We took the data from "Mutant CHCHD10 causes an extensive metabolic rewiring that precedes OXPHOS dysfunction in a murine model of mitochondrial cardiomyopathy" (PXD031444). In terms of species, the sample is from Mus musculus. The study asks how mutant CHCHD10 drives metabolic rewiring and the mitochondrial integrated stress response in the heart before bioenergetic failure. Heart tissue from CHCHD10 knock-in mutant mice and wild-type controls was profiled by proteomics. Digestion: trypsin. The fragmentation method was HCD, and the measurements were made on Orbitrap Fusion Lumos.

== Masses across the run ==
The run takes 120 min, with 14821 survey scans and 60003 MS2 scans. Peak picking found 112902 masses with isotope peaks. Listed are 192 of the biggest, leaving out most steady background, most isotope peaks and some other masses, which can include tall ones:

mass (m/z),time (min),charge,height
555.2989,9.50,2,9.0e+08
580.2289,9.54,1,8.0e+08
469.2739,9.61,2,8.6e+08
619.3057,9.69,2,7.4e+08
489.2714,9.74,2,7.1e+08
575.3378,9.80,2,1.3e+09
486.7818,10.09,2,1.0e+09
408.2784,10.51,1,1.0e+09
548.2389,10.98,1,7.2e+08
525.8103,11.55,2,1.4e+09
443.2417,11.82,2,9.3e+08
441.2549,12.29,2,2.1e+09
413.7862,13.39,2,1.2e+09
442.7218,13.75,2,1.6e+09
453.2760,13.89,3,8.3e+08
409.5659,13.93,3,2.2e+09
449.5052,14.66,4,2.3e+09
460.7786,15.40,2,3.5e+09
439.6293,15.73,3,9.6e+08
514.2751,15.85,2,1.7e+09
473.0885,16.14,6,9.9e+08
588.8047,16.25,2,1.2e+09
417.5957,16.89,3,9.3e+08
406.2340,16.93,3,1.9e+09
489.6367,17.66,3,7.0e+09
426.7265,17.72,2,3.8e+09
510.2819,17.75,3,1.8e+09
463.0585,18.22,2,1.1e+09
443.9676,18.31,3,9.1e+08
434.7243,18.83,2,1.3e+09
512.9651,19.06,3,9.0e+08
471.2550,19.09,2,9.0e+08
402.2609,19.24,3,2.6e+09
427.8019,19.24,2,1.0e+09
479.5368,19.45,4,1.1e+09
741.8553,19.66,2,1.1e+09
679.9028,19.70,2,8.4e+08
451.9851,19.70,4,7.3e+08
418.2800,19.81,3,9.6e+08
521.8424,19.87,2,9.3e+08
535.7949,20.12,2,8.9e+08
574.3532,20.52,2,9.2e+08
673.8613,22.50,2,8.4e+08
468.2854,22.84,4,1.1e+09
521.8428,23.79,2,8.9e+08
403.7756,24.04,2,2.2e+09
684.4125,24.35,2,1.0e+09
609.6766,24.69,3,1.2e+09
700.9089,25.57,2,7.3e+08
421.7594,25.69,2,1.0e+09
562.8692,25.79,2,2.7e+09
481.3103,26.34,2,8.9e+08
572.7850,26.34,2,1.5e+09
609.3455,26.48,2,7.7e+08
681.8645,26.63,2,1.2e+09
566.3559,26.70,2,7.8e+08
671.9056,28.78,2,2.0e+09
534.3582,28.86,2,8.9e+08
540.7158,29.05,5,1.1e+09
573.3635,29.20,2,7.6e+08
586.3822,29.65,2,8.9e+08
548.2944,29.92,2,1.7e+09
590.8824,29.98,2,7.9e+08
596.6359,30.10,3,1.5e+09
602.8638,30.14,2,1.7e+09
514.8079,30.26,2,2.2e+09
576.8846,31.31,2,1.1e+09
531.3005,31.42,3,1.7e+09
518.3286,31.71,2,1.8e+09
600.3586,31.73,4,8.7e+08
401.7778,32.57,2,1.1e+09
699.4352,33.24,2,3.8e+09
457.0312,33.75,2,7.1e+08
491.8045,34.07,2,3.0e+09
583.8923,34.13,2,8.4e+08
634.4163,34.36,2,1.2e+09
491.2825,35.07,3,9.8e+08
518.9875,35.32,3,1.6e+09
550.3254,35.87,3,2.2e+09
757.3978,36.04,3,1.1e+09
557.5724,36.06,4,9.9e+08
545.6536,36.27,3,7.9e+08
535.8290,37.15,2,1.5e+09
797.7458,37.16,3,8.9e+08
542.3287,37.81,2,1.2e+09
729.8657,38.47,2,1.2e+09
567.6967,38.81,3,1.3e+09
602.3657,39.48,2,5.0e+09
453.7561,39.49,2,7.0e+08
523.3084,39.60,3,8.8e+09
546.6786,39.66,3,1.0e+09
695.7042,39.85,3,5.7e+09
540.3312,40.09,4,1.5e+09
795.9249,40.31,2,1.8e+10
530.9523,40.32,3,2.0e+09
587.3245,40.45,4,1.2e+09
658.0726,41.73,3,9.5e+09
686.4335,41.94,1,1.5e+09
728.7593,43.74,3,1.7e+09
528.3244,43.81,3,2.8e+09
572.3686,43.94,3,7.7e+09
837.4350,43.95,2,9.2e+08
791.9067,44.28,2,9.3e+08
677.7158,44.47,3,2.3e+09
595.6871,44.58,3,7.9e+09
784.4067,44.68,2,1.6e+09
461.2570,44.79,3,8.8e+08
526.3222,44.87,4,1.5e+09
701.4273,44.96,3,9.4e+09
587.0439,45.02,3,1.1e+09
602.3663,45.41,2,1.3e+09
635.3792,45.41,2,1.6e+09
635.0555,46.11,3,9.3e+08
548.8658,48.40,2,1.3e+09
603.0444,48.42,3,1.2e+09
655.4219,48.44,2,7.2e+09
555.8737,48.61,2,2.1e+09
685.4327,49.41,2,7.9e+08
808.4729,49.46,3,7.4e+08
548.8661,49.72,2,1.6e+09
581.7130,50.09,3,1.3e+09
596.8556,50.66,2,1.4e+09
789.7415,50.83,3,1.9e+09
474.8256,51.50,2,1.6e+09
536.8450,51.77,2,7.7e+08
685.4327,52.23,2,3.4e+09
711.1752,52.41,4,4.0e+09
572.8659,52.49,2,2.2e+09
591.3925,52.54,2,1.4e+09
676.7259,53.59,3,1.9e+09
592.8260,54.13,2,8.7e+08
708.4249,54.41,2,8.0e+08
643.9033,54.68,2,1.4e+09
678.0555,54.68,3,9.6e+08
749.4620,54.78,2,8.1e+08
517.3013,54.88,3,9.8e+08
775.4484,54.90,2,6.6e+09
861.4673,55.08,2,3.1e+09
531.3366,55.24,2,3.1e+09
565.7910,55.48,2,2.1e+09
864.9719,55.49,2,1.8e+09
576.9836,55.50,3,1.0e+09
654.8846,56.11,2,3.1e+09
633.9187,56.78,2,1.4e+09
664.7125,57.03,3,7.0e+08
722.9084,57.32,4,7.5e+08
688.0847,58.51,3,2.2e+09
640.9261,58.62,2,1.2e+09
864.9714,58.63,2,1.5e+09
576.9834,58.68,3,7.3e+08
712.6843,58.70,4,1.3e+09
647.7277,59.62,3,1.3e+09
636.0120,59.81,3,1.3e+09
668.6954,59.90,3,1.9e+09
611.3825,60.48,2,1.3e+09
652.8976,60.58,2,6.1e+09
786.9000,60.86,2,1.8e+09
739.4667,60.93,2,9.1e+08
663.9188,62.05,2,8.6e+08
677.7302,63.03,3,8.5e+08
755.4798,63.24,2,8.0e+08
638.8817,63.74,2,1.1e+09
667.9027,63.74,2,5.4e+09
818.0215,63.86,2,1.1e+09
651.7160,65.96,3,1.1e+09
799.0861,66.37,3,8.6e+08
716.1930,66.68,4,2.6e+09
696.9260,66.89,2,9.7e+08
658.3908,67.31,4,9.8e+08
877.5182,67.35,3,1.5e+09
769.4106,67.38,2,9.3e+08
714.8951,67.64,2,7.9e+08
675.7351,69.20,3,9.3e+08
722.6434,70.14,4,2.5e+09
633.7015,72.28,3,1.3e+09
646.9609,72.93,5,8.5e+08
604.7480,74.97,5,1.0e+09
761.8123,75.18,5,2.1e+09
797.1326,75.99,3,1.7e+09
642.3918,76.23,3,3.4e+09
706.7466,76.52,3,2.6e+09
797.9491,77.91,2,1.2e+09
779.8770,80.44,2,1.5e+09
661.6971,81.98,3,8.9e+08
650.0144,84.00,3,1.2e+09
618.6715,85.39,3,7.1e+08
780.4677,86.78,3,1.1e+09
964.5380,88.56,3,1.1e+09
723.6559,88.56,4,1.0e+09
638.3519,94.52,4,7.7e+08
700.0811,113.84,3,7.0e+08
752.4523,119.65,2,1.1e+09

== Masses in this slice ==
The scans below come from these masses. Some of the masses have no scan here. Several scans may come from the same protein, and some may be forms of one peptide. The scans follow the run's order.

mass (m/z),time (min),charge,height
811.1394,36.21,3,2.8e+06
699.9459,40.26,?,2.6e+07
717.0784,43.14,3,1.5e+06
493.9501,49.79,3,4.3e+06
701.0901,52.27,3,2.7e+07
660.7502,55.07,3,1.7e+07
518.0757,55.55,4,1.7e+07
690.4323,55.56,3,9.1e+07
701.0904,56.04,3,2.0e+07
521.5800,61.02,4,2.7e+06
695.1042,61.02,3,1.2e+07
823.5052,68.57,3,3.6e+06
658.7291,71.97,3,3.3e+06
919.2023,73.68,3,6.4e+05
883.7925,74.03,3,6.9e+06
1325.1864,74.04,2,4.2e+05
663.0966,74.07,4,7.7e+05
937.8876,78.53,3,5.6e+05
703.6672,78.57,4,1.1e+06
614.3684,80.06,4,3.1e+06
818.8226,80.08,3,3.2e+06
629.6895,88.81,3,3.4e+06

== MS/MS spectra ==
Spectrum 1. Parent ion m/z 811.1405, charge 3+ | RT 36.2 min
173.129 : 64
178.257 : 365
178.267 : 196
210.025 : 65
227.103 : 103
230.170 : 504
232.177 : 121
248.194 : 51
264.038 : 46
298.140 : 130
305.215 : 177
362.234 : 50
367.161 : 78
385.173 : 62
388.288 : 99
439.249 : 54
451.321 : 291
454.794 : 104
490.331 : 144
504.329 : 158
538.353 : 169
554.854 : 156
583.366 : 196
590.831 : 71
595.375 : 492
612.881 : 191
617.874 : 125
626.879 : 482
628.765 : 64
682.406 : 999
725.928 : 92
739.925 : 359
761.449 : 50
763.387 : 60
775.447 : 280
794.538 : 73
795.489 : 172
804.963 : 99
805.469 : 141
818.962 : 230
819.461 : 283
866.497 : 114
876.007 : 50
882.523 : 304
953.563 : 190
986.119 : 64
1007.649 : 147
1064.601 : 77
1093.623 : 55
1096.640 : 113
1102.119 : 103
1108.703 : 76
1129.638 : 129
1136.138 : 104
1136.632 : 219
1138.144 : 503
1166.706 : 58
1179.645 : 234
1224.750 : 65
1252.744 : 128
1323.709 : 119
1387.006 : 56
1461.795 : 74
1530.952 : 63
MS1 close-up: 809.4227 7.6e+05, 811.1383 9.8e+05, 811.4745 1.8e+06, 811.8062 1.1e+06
Peaks accounted for: 451.321 (y1 +K(+304.21)), 538.353 (y2 +S), 595.375 (y3 +G), 682.406 (y4 +S), 795.489 (y5 +I), 882.523 (y6 +S), 953.563 (y7 +A), 1179.645 (y9 +PE), 1323.709 (y11 +GS), 362.234 (b1 +(+304.21)-G), 794.538 (b2 +K(+304.21)), 454.794 (b4²⁺ +GG), 1007.649 (b5 +V), 504.329 (b5²⁺), 1108.703 (b6 +T), 554.854 (b6²⁺), 583.366 (b7²⁺ +G), 1252.744 (b8 +S), 626.879 (b8²⁺), 739.925 (b10²⁺ +PE), 775.447 (b11²⁺ +A), 818.962 (b12²⁺ +S), 1064.601 (y8-H2O), 617.874 (b8-H2O²⁺), 866.497 (b13-H2O²⁺), 1224.750 (a8), 805.469 (parent-NH3³⁺), 227.103 (internal-PE), 298.140 (internal-PEA), 385.173 (internal-SPEA), 490.331 (internal-K(+304.21)G), 305.215 (intact tag), 819.461 (b12²⁺+i)
Interpretation: (+304.21)-GK(+304.21)GGVTGSPEASISGSK(+304.21)
Match probability: 99%
Source protein: AHNAK nucleoprotein (Ahnak, E9Q616)

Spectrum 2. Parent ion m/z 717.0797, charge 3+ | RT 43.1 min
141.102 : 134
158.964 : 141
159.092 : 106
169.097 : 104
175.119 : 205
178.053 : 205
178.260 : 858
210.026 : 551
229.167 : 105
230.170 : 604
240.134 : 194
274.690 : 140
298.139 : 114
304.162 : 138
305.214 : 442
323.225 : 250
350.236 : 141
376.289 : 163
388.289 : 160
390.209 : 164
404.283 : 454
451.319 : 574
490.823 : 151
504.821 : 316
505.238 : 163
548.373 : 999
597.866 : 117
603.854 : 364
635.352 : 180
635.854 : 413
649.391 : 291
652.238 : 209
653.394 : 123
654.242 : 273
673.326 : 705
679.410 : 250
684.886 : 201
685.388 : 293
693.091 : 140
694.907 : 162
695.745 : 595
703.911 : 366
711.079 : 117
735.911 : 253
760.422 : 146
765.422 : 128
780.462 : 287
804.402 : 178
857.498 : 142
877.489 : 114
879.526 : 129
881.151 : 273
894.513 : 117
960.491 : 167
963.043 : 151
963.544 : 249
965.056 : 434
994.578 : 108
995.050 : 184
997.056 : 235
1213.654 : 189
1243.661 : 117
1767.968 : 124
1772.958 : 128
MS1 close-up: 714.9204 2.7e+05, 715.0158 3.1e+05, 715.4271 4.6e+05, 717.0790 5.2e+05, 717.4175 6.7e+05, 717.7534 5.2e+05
Peaks accounted for: 451.319 (y1 +K(+304.21)), 548.373 (y2 +P), 274.690 (y2²⁺), 679.410 (y3 +M), 780.462 (y4 +T), 879.526 (y5 +V), 404.283 (b1 +(+304.21)-V), 504.821 (b4²⁺ +K(+304.21)GD), 635.854 (b6²⁺ +M(+15.99)D), 685.388 (b7²⁺ +V), 735.911 (b8²⁺ +T), 376.289 (a1), 695.745 (parent-CH4SO³⁺), 711.079 (parent-H2O³⁺), 305.214 (intact tag)
Interpretation: (+304.21)-VK(+304.21)GDM(+15.99)DVTMPK(+304.21)
Match probability: 99%
Source protein: AHNAK nucleoprotein (Ahnak, E9Q616)

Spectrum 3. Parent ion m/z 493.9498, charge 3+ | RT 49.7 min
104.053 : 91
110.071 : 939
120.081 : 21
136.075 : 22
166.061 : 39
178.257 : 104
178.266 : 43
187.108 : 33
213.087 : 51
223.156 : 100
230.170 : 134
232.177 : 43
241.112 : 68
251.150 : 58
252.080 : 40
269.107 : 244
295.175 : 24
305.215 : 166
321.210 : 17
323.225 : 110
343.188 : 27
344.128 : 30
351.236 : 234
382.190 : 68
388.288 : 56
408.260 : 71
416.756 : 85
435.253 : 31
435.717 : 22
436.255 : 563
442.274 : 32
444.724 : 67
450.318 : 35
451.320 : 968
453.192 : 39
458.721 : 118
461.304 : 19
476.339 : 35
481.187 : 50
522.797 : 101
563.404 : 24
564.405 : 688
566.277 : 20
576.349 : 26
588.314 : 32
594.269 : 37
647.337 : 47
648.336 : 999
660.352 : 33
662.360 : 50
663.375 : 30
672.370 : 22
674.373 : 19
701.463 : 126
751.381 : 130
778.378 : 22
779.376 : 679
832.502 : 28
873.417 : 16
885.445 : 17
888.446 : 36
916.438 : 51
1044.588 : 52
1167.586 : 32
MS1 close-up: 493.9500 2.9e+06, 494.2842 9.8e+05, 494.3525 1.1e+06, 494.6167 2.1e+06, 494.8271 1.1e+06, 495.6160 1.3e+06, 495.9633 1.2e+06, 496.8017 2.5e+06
Peaks accounted for: 451.320 (y1 +K(+304.21)), 564.405 (y2 +I), 701.463 (y3 +H), 351.236 (y3²⁺), 832.502 (y4 +M), 416.756 (y4²⁺), 1044.588 (y6 +PD), 522.797 (y6²⁺), 436.255 (b1 +(+304.21)-M), 648.336 (b3 +PD), 779.376 (b4 +M), 916.438 (b5 +H), 458.721 (b5²⁺), 408.260 (a1), 751.381 (a4), 888.446 (a5), 213.087 (internal-PD), 223.156 (internal-HI-CO), 241.112 (internal-MH-CO), 251.150 (internal-HI), 269.107 (internal-MH), 344.128 (internal-PDM), 382.190 (internal-MHI), 481.187 (internal-PDMH), 594.269 (internal-PDMHI), 104.053 (imm. M), 110.071 (imm. H), 305.215 (intact tag)
Interpretation: (+304.21)-MPDMHIK(+304.21)
Match probability: 99%
Source protein: AHNAK nucleoprotein (Ahnak, E9Q616)

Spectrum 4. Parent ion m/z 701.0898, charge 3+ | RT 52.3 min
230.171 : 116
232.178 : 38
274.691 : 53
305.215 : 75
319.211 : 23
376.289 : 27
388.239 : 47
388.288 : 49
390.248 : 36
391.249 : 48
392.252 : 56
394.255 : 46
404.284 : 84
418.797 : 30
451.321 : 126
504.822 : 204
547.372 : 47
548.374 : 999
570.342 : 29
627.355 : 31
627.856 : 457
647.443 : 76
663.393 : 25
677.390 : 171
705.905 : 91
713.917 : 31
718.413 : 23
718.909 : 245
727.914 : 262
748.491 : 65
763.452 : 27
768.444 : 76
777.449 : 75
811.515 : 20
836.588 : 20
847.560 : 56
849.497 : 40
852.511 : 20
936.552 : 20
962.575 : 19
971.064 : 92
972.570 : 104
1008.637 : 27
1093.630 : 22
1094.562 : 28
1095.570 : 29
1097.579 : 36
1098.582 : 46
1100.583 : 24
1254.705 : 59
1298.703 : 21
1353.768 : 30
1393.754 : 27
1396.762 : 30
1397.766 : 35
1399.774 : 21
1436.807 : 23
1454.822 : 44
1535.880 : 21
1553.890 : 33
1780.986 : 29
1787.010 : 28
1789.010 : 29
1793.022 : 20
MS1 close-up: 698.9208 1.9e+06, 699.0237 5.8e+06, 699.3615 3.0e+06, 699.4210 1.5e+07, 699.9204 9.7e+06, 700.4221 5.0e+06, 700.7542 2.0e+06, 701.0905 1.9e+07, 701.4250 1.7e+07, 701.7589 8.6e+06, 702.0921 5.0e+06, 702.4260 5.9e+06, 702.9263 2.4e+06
Peaks accounted for: 451.321 (y1 +K(+304.21)), 548.374 (y2 +P), 274.691 (y2²⁺), 647.443 (y3 +V), 748.491 (y4 +T), 847.560 (y5 +V), 1093.630 (y7 +MD), 849.497 (y10²⁺ +K(+304.21)GD), 404.284 (b1 +(+304.21)-V), 836.588 (b2 +K(+304.21)), 418.797 (b2²⁺), 1008.637 (b4 +GD), 504.822 (b4²⁺), 570.342 (b5²⁺ +M), 1254.705 (b6 +D), 627.856 (b6²⁺), 1353.768 (b7 +V), 677.390 (b7²⁺), 1454.822 (b8 +T), 727.914 (b8²⁺), 1553.890 (b9 +V), 777.449 (b9²⁺), 1436.807 (b8-H2O), 718.909 (b8-H2O²⁺), 1535.880 (b9-H2O), 768.444 (b9-H2O²⁺), 376.289 (a1), 305.215 (intact tag)
Interpretation: (+304.21)-VK(+304.21)GDMDVTVPK(+304.21)
Match probability: 99%
Source protein: AHNAK nucleoprotein (Ahnak, E9Q616)

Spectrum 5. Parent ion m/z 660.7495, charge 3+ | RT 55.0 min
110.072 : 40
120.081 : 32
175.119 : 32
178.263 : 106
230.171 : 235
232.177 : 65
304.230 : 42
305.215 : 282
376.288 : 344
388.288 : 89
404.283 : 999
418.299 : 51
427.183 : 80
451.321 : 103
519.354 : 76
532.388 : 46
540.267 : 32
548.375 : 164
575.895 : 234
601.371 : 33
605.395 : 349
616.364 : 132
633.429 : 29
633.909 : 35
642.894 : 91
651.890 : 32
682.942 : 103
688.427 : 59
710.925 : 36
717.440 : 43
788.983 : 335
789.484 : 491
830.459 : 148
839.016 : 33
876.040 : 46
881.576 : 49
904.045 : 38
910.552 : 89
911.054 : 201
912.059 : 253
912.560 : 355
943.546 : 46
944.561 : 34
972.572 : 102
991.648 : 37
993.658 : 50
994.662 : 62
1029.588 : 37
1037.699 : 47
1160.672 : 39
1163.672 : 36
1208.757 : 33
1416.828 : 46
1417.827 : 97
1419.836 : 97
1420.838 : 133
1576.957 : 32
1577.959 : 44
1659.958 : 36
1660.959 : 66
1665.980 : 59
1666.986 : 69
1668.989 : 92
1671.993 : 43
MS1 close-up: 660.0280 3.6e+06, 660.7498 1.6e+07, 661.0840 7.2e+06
Peaks accounted for: 451.321 (y1 +K(+304.21)), 548.375 (y2 +P), 605.395 (y3 +G), 1037.699 (y4 +K(+304.21)), 519.354 (y4²⁺), 575.895 (y5²⁺ +I), 682.942 (y7²⁺ +VD), 1576.957 (y9 +PD), 788.983 (y9²⁺), 404.283 (b1 +(+304.21)-V), 616.364 (b3 +PD), 830.459 (b5 +VD), 943.546 (b6 +I), 688.427 (b7²⁺ +K(+304.21)), 376.288 (a1), 427.183 (internal-PDVD), 540.267 (internal-PDVDI), 972.572 (internal-PDVDIK(+304.21)), 305.215 (intact tag), 789.484 (y9²⁺+i), 1577.959 (y9+i)
Interpretation: (+304.21)-VPDVDIK(+304.21)GPK(+304.21)
Match probability: 99%
Source protein: AHNAK nucleoprotein (Ahnak, E9Q616)

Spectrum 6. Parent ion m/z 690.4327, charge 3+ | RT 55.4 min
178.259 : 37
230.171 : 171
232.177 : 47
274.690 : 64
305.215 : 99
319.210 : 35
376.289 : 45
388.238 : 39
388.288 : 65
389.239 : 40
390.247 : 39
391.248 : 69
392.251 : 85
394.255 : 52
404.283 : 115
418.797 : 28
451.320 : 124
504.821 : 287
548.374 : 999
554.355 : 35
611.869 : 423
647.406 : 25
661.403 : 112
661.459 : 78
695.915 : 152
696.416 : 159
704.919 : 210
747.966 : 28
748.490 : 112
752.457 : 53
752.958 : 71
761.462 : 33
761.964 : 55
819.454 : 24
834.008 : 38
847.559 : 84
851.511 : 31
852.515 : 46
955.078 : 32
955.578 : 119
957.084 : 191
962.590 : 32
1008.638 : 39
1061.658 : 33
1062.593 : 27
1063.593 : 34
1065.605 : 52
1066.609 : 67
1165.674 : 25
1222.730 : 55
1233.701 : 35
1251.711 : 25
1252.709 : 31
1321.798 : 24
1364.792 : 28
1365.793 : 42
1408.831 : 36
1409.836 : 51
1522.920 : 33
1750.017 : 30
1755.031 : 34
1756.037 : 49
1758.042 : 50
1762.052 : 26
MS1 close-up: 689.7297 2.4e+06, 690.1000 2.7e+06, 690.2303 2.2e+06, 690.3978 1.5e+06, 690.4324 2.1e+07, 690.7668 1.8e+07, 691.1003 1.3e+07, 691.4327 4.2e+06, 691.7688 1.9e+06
Peaks accounted for: 451.320 (y1 +K(+304.21)), 548.374 (y2 +P), 274.690 (y2²⁺), 661.459 (y3 +L), 748.490 (y4 +S), 847.559 (y5 +V), 962.590 (y6 +D), 1061.658 (y7 +V), 1233.701 (y9 +GD), 404.283 (b1 +(+304.21)-V), 418.797 (b2²⁺ +K(+304.21)), 1008.638 (b4 +GD), 504.821 (b4²⁺), 554.355 (b5²⁺ +V), 1222.730 (b6 +D), 611.869 (b6²⁺), 1321.798 (b7 +V), 661.403 (b7²⁺), 1408.831 (b8 +S), 704.919 (b8²⁺), 761.462 (b9²⁺ +L), 695.915 (b8-H2O²⁺), 752.457 (b9-H2O²⁺), 376.289 (a1), 305.215 (intact tag), 696.416 (b8-H2O²⁺+i), 752.958 (b9-H2O²⁺+i), 761.964 (b9²⁺+i), 1409.836 (b8+i)
Interpretation: (+304.21)-VK(+304.21)GDVDVSLPK(+304.21)
Match probability: 99%
Source protein: AHNAK nucleoprotein (Ahnak, E9Q616)

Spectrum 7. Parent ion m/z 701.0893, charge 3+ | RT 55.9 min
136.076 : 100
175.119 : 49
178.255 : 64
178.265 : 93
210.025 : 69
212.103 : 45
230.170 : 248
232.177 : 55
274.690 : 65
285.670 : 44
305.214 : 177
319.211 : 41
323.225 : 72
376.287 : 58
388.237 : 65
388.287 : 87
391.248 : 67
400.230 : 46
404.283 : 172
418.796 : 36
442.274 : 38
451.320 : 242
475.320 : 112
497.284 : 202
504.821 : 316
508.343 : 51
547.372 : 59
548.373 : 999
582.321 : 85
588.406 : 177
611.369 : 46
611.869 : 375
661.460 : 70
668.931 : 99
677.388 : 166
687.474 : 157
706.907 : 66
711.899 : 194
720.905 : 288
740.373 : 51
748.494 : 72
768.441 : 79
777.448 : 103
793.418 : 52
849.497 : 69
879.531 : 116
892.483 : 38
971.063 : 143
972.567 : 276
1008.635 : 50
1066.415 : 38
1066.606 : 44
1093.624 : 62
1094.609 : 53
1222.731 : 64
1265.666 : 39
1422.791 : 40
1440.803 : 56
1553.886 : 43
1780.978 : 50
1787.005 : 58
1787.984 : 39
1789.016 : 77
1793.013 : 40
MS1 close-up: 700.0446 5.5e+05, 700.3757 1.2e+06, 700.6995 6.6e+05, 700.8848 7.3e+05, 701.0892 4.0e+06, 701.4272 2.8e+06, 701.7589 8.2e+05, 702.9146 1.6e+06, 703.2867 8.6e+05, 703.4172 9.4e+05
Peaks accounted for: 451.320 (y1 +K(+304.21)), 548.373 (y2 +P), 274.690 (y2²⁺), 661.460 (y3 +L), 748.494 (y4 +S), 879.531 (y5 +M), 1093.624 (y7 +VD), 1265.666 (y9 +GD), 849.497 (y10²⁺ +K(+304.21)), 404.283 (b1 +(+304.21)-V), 418.796 (b2²⁺ +K(+304.21)), 1008.635 (b4 +GD), 504.821 (b4²⁺), 1222.731 (b6 +VD), 611.869 (b6²⁺), 677.388 (b7²⁺ +M), 1440.803 (b8 +S), 720.905 (b8²⁺), 1553.886 (b9 +L), 777.448 (b9²⁺), 1422.791 (b8-H2O), 711.899 (b8-H2O²⁺), 768.441 (b9-H2O²⁺), 376.287 (a1), 305.214 (intact tag)
Interpretation: (+304.21)-VK(+304.21)GDVDMSLPK(+304.21)
Match probability: 99%
Source protein: AHNAK nucleoprotein (Ahnak, E9Q616)

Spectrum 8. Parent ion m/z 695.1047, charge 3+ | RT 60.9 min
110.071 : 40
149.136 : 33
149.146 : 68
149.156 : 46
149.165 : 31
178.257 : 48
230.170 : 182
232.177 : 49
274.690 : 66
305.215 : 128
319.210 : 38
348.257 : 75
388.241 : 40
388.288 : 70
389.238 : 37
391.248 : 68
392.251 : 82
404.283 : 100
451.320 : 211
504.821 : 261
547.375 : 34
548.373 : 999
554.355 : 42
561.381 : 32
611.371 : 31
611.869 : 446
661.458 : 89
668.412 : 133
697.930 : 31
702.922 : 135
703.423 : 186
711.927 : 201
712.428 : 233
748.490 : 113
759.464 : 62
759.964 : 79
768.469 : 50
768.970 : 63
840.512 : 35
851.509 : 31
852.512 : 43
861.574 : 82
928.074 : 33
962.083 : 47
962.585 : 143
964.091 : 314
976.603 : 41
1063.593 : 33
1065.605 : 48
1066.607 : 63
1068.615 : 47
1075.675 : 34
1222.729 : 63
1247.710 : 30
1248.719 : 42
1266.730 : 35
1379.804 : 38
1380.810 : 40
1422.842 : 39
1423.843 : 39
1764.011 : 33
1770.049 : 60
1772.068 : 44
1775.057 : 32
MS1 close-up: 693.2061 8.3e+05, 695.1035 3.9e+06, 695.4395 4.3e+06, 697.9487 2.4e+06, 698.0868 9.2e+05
Peaks accounted for: 451.320 (y1 +K(+304.21)), 548.373 (y2 +P), 274.690 (y2²⁺), 661.458 (y3 +L), 748.490 (y4 +S), 861.574 (y5 +I), 976.603 (y6 +D), 1075.675 (y7 +V), 1247.710 (y9 +GD), 840.512 (y10²⁺ +K(+304.21)), 404.283 (b1 +(+304.21)-V), 504.821 (b4²⁺ +K(+304.21)GD), 554.355 (b5²⁺ +V), 1222.729 (b6 +D), 611.869 (b6²⁺), 668.412 (b7²⁺ +I), 1422.842 (b8 +S), 711.927 (b8²⁺), 768.469 (b9²⁺ +L), 702.922 (b8-H2O²⁺), 759.464 (b9-H2O²⁺), 305.215 (intact tag), 703.423 (b8-H2O²⁺+i), 712.428 (b8²⁺+i), 759.964 (b9-H2O²⁺+i), 768.970 (b9²⁺+i), 1248.719 (y9+i), 1423.843 (b8+i)
Interpretation: (+304.21)-VK(+304.21)GDVDISLPK(+304.21)
Match probability: 99%
Source protein: AHNAK nucleoprotein (Ahnak, E9Q616)

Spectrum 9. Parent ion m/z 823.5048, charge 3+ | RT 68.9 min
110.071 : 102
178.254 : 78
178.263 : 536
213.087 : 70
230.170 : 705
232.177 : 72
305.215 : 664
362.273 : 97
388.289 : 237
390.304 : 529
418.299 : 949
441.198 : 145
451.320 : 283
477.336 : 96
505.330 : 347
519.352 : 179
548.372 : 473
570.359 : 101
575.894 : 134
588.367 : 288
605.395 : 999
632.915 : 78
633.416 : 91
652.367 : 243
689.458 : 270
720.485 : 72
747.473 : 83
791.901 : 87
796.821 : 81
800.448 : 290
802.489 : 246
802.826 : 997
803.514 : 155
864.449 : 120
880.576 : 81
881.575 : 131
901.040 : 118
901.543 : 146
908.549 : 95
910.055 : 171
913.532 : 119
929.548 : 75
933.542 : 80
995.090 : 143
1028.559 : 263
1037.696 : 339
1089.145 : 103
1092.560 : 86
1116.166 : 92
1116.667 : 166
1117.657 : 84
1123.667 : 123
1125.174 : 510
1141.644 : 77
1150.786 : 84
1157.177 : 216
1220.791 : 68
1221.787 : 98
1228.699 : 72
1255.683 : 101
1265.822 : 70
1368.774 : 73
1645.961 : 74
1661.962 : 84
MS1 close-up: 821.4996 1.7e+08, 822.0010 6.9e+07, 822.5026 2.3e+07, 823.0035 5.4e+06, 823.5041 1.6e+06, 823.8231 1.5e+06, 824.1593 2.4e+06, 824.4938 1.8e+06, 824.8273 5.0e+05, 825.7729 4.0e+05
Peaks accounted for: 451.320 (y1 +K(+304.21)), 548.372 (y2 +P), 605.395 (y3 +G), 1037.696 (y4 +K(+304.21)), 519.352 (y4²⁺), 1150.786 (y5 +L), 575.894 (y5²⁺), 632.915 (y6²⁺ +N), 689.458 (y7²⁺ +L), 803.514 (y9²⁺ +ID), 418.299 (b1 +(+304.21)-I), 505.330 (b2 +S), 588.367 (y3-NH3), 390.304 (a1), 477.336 (a2), 305.215 (intact tag), 633.416 (y6²⁺+i)
Interpretation: (+304.21)-ISMPEIDLNLK(+304.21)GPK(+304.21) isolated at M+1
Match probability: 90%
Source protein: AHNAK nucleoprotein (Ahnak, E9Q616)

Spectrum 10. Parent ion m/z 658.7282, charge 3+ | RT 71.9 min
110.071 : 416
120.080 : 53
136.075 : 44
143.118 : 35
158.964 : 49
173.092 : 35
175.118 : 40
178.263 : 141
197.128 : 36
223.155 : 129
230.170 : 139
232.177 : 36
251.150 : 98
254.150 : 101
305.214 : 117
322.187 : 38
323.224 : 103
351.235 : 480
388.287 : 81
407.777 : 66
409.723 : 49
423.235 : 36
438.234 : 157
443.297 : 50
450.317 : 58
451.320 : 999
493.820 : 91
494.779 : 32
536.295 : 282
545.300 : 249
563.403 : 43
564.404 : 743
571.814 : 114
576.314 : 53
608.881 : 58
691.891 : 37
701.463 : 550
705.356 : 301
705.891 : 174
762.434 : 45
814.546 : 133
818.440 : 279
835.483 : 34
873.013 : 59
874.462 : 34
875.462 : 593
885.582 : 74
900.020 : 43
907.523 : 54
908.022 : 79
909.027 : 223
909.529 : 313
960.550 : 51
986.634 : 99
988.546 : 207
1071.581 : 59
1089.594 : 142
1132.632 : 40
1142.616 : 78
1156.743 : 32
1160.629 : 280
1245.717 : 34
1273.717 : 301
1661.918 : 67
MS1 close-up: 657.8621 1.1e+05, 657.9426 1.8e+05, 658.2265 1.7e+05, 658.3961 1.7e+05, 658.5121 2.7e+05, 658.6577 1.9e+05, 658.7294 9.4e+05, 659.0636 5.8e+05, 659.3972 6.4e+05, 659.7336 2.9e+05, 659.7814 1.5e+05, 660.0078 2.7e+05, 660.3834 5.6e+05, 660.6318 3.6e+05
Peaks accounted for: 451.320 (y1 +K(+304.21)), 564.404 (y2 +L), 701.463 (y3 +H), 351.235 (y3²⁺), 814.546 (y4 +L), 407.777 (y4²⁺), 1160.629 (b8), 1273.717 (b9 +L), 705.891 (b10²⁺ +H), 762.434 (b11²⁺ +L), 1142.616 (b8-H2O), 571.814 (b8-H2O²⁺), 1132.632 (a8), 1245.717 (a9), 223.155 (internal-LH-CO), 251.150 (internal-LH), 576.314 (internal-PDLHL), 110.071 (imm. H), 305.214 (intact tag)
Interpretation: APK(+304.21)ISM(+15.99)PDLHLK(+304.21)
Match probability: 35%
Source protein: AHNAK nucleoprotein (Ahnak, E9Q616), if the peptide is right

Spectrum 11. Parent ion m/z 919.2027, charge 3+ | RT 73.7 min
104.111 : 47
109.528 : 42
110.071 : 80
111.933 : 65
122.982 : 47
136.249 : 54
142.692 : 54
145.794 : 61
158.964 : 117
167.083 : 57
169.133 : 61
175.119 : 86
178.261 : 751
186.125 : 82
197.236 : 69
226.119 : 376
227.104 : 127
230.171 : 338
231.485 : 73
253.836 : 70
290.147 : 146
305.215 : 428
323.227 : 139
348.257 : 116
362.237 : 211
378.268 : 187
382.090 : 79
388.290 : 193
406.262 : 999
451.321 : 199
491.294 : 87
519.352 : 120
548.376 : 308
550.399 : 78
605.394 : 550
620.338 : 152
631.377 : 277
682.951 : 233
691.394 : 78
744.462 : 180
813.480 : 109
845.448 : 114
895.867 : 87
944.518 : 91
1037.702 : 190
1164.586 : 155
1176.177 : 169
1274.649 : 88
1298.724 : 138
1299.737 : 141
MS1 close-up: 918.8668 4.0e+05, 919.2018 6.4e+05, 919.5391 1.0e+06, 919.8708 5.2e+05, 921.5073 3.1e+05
Peaks accounted for: 451.321 (y1 +K(+304.21)), 548.376 (y2 +P), 605.394 (y3 +G), 1037.702 (y4 +K(+304.21)), 519.352 (y4²⁺), 406.262 (b1 +(+304.21)-T), 631.377 (b3 +PQ), 744.462 (b4 +I), 1164.586 (b8), 813.480 (b5-H2O), 944.518 (b6-H2O), 378.268 (a1), 305.215 (intact tag)
Interpretation: (+304.21)-TPQISMSDIDLNVK(+304.21)GPK(+304.21)
Match probability: 99%
Source protein: AHNAK nucleoprotein (Ahnak, E9Q616)

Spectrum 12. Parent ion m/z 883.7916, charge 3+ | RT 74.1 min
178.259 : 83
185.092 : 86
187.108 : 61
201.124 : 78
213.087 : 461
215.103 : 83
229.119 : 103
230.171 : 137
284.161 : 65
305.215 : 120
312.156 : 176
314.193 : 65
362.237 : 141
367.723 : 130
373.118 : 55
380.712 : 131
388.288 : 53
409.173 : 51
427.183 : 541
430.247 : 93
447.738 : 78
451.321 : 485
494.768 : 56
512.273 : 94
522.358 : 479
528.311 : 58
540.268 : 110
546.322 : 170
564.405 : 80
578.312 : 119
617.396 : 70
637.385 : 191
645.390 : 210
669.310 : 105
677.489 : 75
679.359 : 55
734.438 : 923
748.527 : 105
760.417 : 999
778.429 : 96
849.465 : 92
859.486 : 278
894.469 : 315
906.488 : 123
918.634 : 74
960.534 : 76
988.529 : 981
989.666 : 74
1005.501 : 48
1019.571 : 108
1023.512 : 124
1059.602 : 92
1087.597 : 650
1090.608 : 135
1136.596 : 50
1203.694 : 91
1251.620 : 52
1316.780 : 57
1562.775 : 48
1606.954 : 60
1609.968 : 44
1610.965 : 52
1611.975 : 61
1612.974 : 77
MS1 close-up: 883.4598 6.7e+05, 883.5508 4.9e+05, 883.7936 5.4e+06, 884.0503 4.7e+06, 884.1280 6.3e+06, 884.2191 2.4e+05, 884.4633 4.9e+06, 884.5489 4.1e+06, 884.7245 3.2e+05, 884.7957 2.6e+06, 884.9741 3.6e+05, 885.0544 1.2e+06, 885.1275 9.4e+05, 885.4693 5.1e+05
Peaks accounted for: 451.321 (y1 +K(+304.21)), 522.358 (y2 +A), 637.385 (y3 +D), 734.438 (y4 +P), 367.723 (y4²⁺), 894.469 (y5 +C(+57.02)), 447.738 (y5²⁺), 1023.512 (y6 +E), 1136.596 (y7 +L), 1251.620 (y8 +D), 1562.775 (y11 +PDV), 362.237 (b1 +(+304.21)-G), 546.322 (b3 +PS), 645.390 (b4 +V), 760.417 (b5 +D), 859.486 (b6 +V), 988.529 (b7 +E), 1087.597 (b8 +V), 1005.501 (y6-H2O), 528.311 (b3-H2O), 617.396 (a4), 960.534 (a7), 1059.602 (a8), 185.092 (internal-PS), 187.108 (internal-SV), 201.124 (internal-VE-CO), 213.087 (internal-PD), 215.103 (internal-VD), 229.119 (internal-VE), 284.161 (internal-PSV), 312.156 (internal-VPD), 373.118 (internal-C(+57.02)PD), 427.183 (internal-PDVD), 540.268 (internal-PDVDL), 669.310 (internal-PDVDLE), 305.215 (intact tag)
Interpretation: (+304.21)-GPSVDVEVPDVDLEC(+57.02)PDAK(+304.21)
Match probability: 99%
Source protein: AHNAK nucleoprotein (Ahnak, E9Q616)

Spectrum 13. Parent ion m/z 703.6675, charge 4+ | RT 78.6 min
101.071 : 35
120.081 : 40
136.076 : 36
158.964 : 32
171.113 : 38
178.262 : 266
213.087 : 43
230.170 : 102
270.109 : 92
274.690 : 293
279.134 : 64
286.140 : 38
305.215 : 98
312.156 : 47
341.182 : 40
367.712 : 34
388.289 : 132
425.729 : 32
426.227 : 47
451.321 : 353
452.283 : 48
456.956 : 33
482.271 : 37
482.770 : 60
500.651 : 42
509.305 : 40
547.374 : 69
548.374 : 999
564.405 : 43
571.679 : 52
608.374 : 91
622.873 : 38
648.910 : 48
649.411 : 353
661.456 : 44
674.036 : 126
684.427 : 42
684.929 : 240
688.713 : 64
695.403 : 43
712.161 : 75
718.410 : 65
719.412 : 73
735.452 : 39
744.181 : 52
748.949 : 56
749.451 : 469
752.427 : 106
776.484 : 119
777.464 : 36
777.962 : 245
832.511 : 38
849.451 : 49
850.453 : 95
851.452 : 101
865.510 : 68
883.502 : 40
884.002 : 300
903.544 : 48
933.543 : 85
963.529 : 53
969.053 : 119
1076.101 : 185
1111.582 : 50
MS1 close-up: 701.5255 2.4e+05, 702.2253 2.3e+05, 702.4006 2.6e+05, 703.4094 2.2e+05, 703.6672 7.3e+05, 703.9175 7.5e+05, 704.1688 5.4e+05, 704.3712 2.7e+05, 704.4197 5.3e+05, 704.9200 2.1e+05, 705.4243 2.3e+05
Peaks accounted for: 451.321 (y1 +K(+304.21)), 548.374 (y2 +P), 274.690 (y2²⁺), 661.456 (y3 +L), 776.484 (y4 +D), 452.283 (b1 +(+304.21)-F), 509.305 (b2 +G), 608.374 (b3 +V), 695.403 (b4 +S), 752.427 (b5 +G), 865.510 (b6 +I), 649.411 (b7²⁺ +K(+304.21)), 684.929 (b8²⁺ +A), 749.451 (b9²⁺ +E), 777.962 (b10²⁺ +G), 884.002 (b12²⁺ +PD), 933.543 (b13²⁺ +V), 969.053 (b14²⁺ +A), 1076.101 (b16²⁺ +VD), 171.113 (internal-GI), 213.087 (internal-PD), 270.109 (internal-GPD), 286.140 (internal-DVA), 312.156 (internal-PDV), 120.081 (imm. F), 305.215 (intact tag)
Interpretation: (+304.21)-FGVSGIK(+304.21)AEGPDVAVDLPK(+304.21)
Match probability: 99%
Source protein: AHNAK nucleoprotein (Ahnak, E9Q616)

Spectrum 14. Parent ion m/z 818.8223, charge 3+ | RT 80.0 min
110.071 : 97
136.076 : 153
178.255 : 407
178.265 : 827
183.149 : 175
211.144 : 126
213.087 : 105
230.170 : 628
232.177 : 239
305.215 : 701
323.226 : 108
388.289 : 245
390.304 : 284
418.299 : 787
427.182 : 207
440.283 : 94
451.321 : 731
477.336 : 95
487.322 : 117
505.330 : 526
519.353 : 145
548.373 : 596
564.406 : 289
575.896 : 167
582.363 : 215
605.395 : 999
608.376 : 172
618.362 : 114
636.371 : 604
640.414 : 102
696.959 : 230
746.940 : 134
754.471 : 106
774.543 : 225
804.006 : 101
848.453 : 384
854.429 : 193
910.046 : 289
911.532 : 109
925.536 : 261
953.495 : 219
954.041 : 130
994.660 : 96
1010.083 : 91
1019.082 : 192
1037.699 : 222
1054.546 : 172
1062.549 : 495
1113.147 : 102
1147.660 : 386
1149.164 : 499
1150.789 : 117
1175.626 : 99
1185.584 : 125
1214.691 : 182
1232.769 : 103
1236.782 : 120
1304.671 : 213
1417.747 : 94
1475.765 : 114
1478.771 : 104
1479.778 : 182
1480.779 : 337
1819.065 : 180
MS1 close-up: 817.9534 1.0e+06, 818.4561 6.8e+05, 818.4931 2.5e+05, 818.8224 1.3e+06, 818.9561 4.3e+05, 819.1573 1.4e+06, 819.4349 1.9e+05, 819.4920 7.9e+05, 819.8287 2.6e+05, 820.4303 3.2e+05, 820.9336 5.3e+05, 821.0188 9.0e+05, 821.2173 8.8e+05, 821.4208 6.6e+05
Peaks accounted for: 451.321 (y1 +K(+304.21)), 548.373 (y2 +P), 605.395 (y3 +G), 1037.699 (y4 +K(+304.21)), 519.353 (y4²⁺), 1150.789 (y5 +L), 575.896 (y5²⁺), 640.414 (y6²⁺ +E), 696.959 (y7²⁺ +L), 754.471 (y8²⁺ +D), 804.006 (y9²⁺ +V), 1819.065 (y11 +PD), 910.046 (y11²⁺), 1019.082 (y13²⁺ +SM), 418.299 (b1 +(+304.21)-I), 505.330 (b2 +S), 636.371 (b3 +M), 848.453 (b5 +PD), 1062.549 (b7 +VD), 1175.626 (b8 +L), 1304.671 (b9 +E), 1417.747 (b10 +L), 925.536 (b11²⁺ +K(+304.21)), 954.041 (b12²⁺ +G), 1010.083 (y13-H2O²⁺), 487.322 (b2-H2O), 618.362 (b3-H2O), 390.304 (a1), 477.336 (a2), 608.376 (a3), 213.087 (internal-PD), 427.182 (internal-PDVD), 305.215 (intact tag)
Interpretation: (+304.21)-ISMPDVDLELK(+304.21)GPK(+304.21)
Match probability: 99%
Source protein: AHNAK nucleoprotein (Ahnak, E9Q616)

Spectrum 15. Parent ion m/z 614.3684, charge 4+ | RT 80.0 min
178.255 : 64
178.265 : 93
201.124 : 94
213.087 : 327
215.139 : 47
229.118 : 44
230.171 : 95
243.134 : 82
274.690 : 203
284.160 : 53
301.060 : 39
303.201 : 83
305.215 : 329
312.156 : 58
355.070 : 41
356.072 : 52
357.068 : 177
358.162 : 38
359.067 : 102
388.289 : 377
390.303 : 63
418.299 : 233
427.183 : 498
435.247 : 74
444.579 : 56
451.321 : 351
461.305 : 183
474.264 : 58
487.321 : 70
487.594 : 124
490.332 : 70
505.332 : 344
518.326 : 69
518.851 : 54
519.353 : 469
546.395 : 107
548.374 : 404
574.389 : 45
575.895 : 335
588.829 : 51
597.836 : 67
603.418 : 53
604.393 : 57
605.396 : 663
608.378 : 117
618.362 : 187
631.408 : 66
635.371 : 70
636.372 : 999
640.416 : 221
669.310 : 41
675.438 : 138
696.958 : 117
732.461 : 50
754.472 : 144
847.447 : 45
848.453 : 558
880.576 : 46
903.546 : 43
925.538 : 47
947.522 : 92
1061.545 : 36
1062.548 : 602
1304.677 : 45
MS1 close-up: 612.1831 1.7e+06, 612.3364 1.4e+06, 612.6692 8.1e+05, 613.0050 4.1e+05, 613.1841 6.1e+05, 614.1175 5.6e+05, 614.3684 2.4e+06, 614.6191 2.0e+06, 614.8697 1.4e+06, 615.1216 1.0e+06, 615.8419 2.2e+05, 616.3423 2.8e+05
Same neutral mass as scan 14, in a different charge state and at about the same time. Shared peaks include that scan's y1, y2, y3, y4²⁺, y5²⁺, y6²⁺, y7²⁺ and y8²⁺.
Peaks accounted for: 451.321 (y1 +K(+304.21)), 548.374 (y2 +P), 274.690 (y2²⁺), 605.396 (y3 +G), 303.201 (y3²⁺), 519.353 (y4²⁺ +K(+304.21)), 575.895 (y5²⁺ +L), 640.416 (y6²⁺ +E), 696.958 (y7²⁺ +L), 754.472 (y8²⁺ +D), 418.299 (b1 +(+304.21)-I), 505.332 (b2 +S), 636.372 (b3 +M), 848.453 (b5 +PD), 947.522 (b6 +V), 1062.548 (b7 +D), 1304.677 (b9 +LE), 925.538 (b11²⁺ +LK(+304.21)), 631.408 (y6-H2O²⁺), 487.321 (b2-H2O), 618.362 (b3-H2O), 390.303 (a1), 608.378 (a3), 201.124 (internal-DL-CO), 213.087 (internal-PD), 215.139 (internal-LE-CO), 229.118 (internal-DL), 243.134 (internal-LE), 312.156 (internal-PDV), 358.162 (internal-DLE), 427.183 (internal-PDVD), 490.332 (internal-K(+304.21)G), 546.395 (internal-LK(+304.21)), 603.418 (internal-LK(+304.21)G), 669.310 (internal-PDVDLE), 675.438 (internal-ELK(+304.21)), 732.461 (internal-ELK(+304.21)G), 305.215 (intact tag)
Interpretation: (+304.21)-ISMPDVDLELK(+304.21)GPK(+304.21)
Match probability: 99%
Source protein: AHNAK nucleoprotein (Ahnak, E9Q616)

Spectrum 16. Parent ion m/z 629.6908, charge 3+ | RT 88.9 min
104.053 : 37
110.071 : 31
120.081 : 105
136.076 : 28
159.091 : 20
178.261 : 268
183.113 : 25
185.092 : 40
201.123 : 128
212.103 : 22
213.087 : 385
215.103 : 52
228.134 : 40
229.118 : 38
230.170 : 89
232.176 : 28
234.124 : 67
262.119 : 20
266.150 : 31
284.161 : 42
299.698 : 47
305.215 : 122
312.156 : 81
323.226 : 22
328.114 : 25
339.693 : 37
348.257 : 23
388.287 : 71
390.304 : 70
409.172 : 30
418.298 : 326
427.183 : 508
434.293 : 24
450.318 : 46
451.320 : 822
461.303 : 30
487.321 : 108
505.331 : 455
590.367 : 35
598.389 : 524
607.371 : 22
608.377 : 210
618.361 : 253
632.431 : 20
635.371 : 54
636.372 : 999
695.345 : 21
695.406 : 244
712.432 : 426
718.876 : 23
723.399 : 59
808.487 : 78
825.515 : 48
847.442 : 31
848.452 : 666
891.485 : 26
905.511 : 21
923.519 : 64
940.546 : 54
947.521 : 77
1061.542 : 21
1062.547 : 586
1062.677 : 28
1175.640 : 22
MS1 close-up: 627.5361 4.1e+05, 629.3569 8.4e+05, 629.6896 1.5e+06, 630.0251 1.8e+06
Peaks accounted for: 451.320 (y1 +K(+304.21)), 598.389 (y2 +F), 299.698 (y2²⁺), 712.432 (y3 +N), 825.515 (y4 +L), 940.546 (y5 +D), 418.298 (b1 +(+304.21)-I), 505.331 (b2 +S), 636.372 (b3 +M), 848.452 (b5 +PD), 947.521 (b6 +V), 1062.547 (b7 +D), 1175.640 (b8 +L), 434.293 (y1-NH3), 695.406 (y3-NH3), 808.487 (y4-NH3), 923.519 (y5-NH3), 487.321 (b2-H2O), 618.361 (b3-H2O), 390.304 (a1), 608.377 (a3), 185.092 (internal-PD-CO), 201.123 (internal-DL-CO), 213.087 (internal-PD), 215.103 (internal-DV), 228.134 (internal-LN), 229.118 (internal-DL), 234.124 (internal-NF-CO), 262.119 (internal-NF), 312.156 (internal-PDV), 427.183 (internal-PDVD), 104.053 (imm. M), 120.081 (imm. F), 305.215 (intact tag)
Interpretation: (+304.21)-ISMPDVDLNFK(+304.21)
Match probability: 99%
Source protein: AHNAK nucleoprotein (Ahnak, E9Q616)

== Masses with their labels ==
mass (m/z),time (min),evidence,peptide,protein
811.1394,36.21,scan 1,(+304.21)-GK(+304.21)GGVTGSPEASISGSK(+304.21),Ahnak
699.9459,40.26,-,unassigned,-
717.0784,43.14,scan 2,(+304.21)-VK(+304.21)GDM(+15.99)DVTMPK(+304.21),Ahnak
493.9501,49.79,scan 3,(+304.21)-MPDMHIK(+304.21),Ahnak
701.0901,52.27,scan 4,(+304.21)-VK(+304.21)GDMDVTVPK(+304.21),Ahnak
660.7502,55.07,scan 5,(+304.21)-VPDVDIK(+304.21)GPK(+304.21),Ahnak
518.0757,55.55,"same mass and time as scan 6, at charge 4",(+304.21)-VK(+304.21)GDVDVSLPK(+304.21),Ahnak
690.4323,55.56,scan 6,(+304.21)-VK(+304.21)GDVDVSLPK(+304.21),Ahnak
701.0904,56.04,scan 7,(+304.21)-VK(+304.21)GDVDMSLPK(+304.21),Ahnak
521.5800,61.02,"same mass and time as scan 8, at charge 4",(+304.21)-VK(+304.21)GDVDISLPK(+304.21),Ahnak
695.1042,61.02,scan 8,(+304.21)-VK(+304.21)GDVDISLPK(+304.21),Ahnak
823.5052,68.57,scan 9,(+304.21)-ISMPEIDLNLK(+304.21)GPK(+304.21) isolated at M+1,Ahnak
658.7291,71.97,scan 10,APK(+304.21)ISM(+15.99)PDLHLK(+304.21) (only a guess),"Ahnak, if the peptide is right"
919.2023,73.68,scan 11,(+304.21)-TPQISMSDIDLNVK(+304.21)GPK(+304.21),Ahnak
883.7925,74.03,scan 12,(+304.21)-GPSVDVEVPDVDLEC(+57.02)PDAK(+304.21),Ahnak
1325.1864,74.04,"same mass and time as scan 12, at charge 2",(+304.21)-GPSVDVEVPDVDLEC(+57.02)PDAK(+304.21),Ahnak
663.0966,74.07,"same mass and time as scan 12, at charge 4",(+304.21)-GPSVDVEVPDVDLEC(+57.02)PDAK(+304.21),Ahnak
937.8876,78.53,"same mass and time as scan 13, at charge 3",(+304.21)-FGVSGIK(+304.21)AEGPDVAVDLPK(+304.21),Ahnak
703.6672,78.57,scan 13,(+304.21)-FGVSGIK(+304.21)AEGPDVAVDLPK(+304.21),Ahnak
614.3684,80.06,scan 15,(+304.21)-ISMPDVDLELK(+304.21)GPK(+304.21),Ahnak
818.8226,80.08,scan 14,(+304.21)-ISMPDVDLELK(+304.21)GPK(+304.21),Ahnak
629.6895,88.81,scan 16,(+304.21)-ISMPDVDLNFK(+304.21),Ahnak

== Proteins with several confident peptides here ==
- Scans 1, 2, 3, 4, 5, 6, 7, 8, 9, 11, 12, 13, 14, 15 and 16: 14 peptides of AHNAK nucleoprotein (Ahnak, E9Q616). These scans cover residues 1208-1218, 1225-1234, 1332-1342, 1779-1789, 1893-1903, 1998-2016, 2451-2461, 2833-2843, 3210-3228, 4035-4048, 4227-4233, 4294-4310, 4627-4640 and 5497-5513 of its 5656 residues. Scan 10 may belong here too.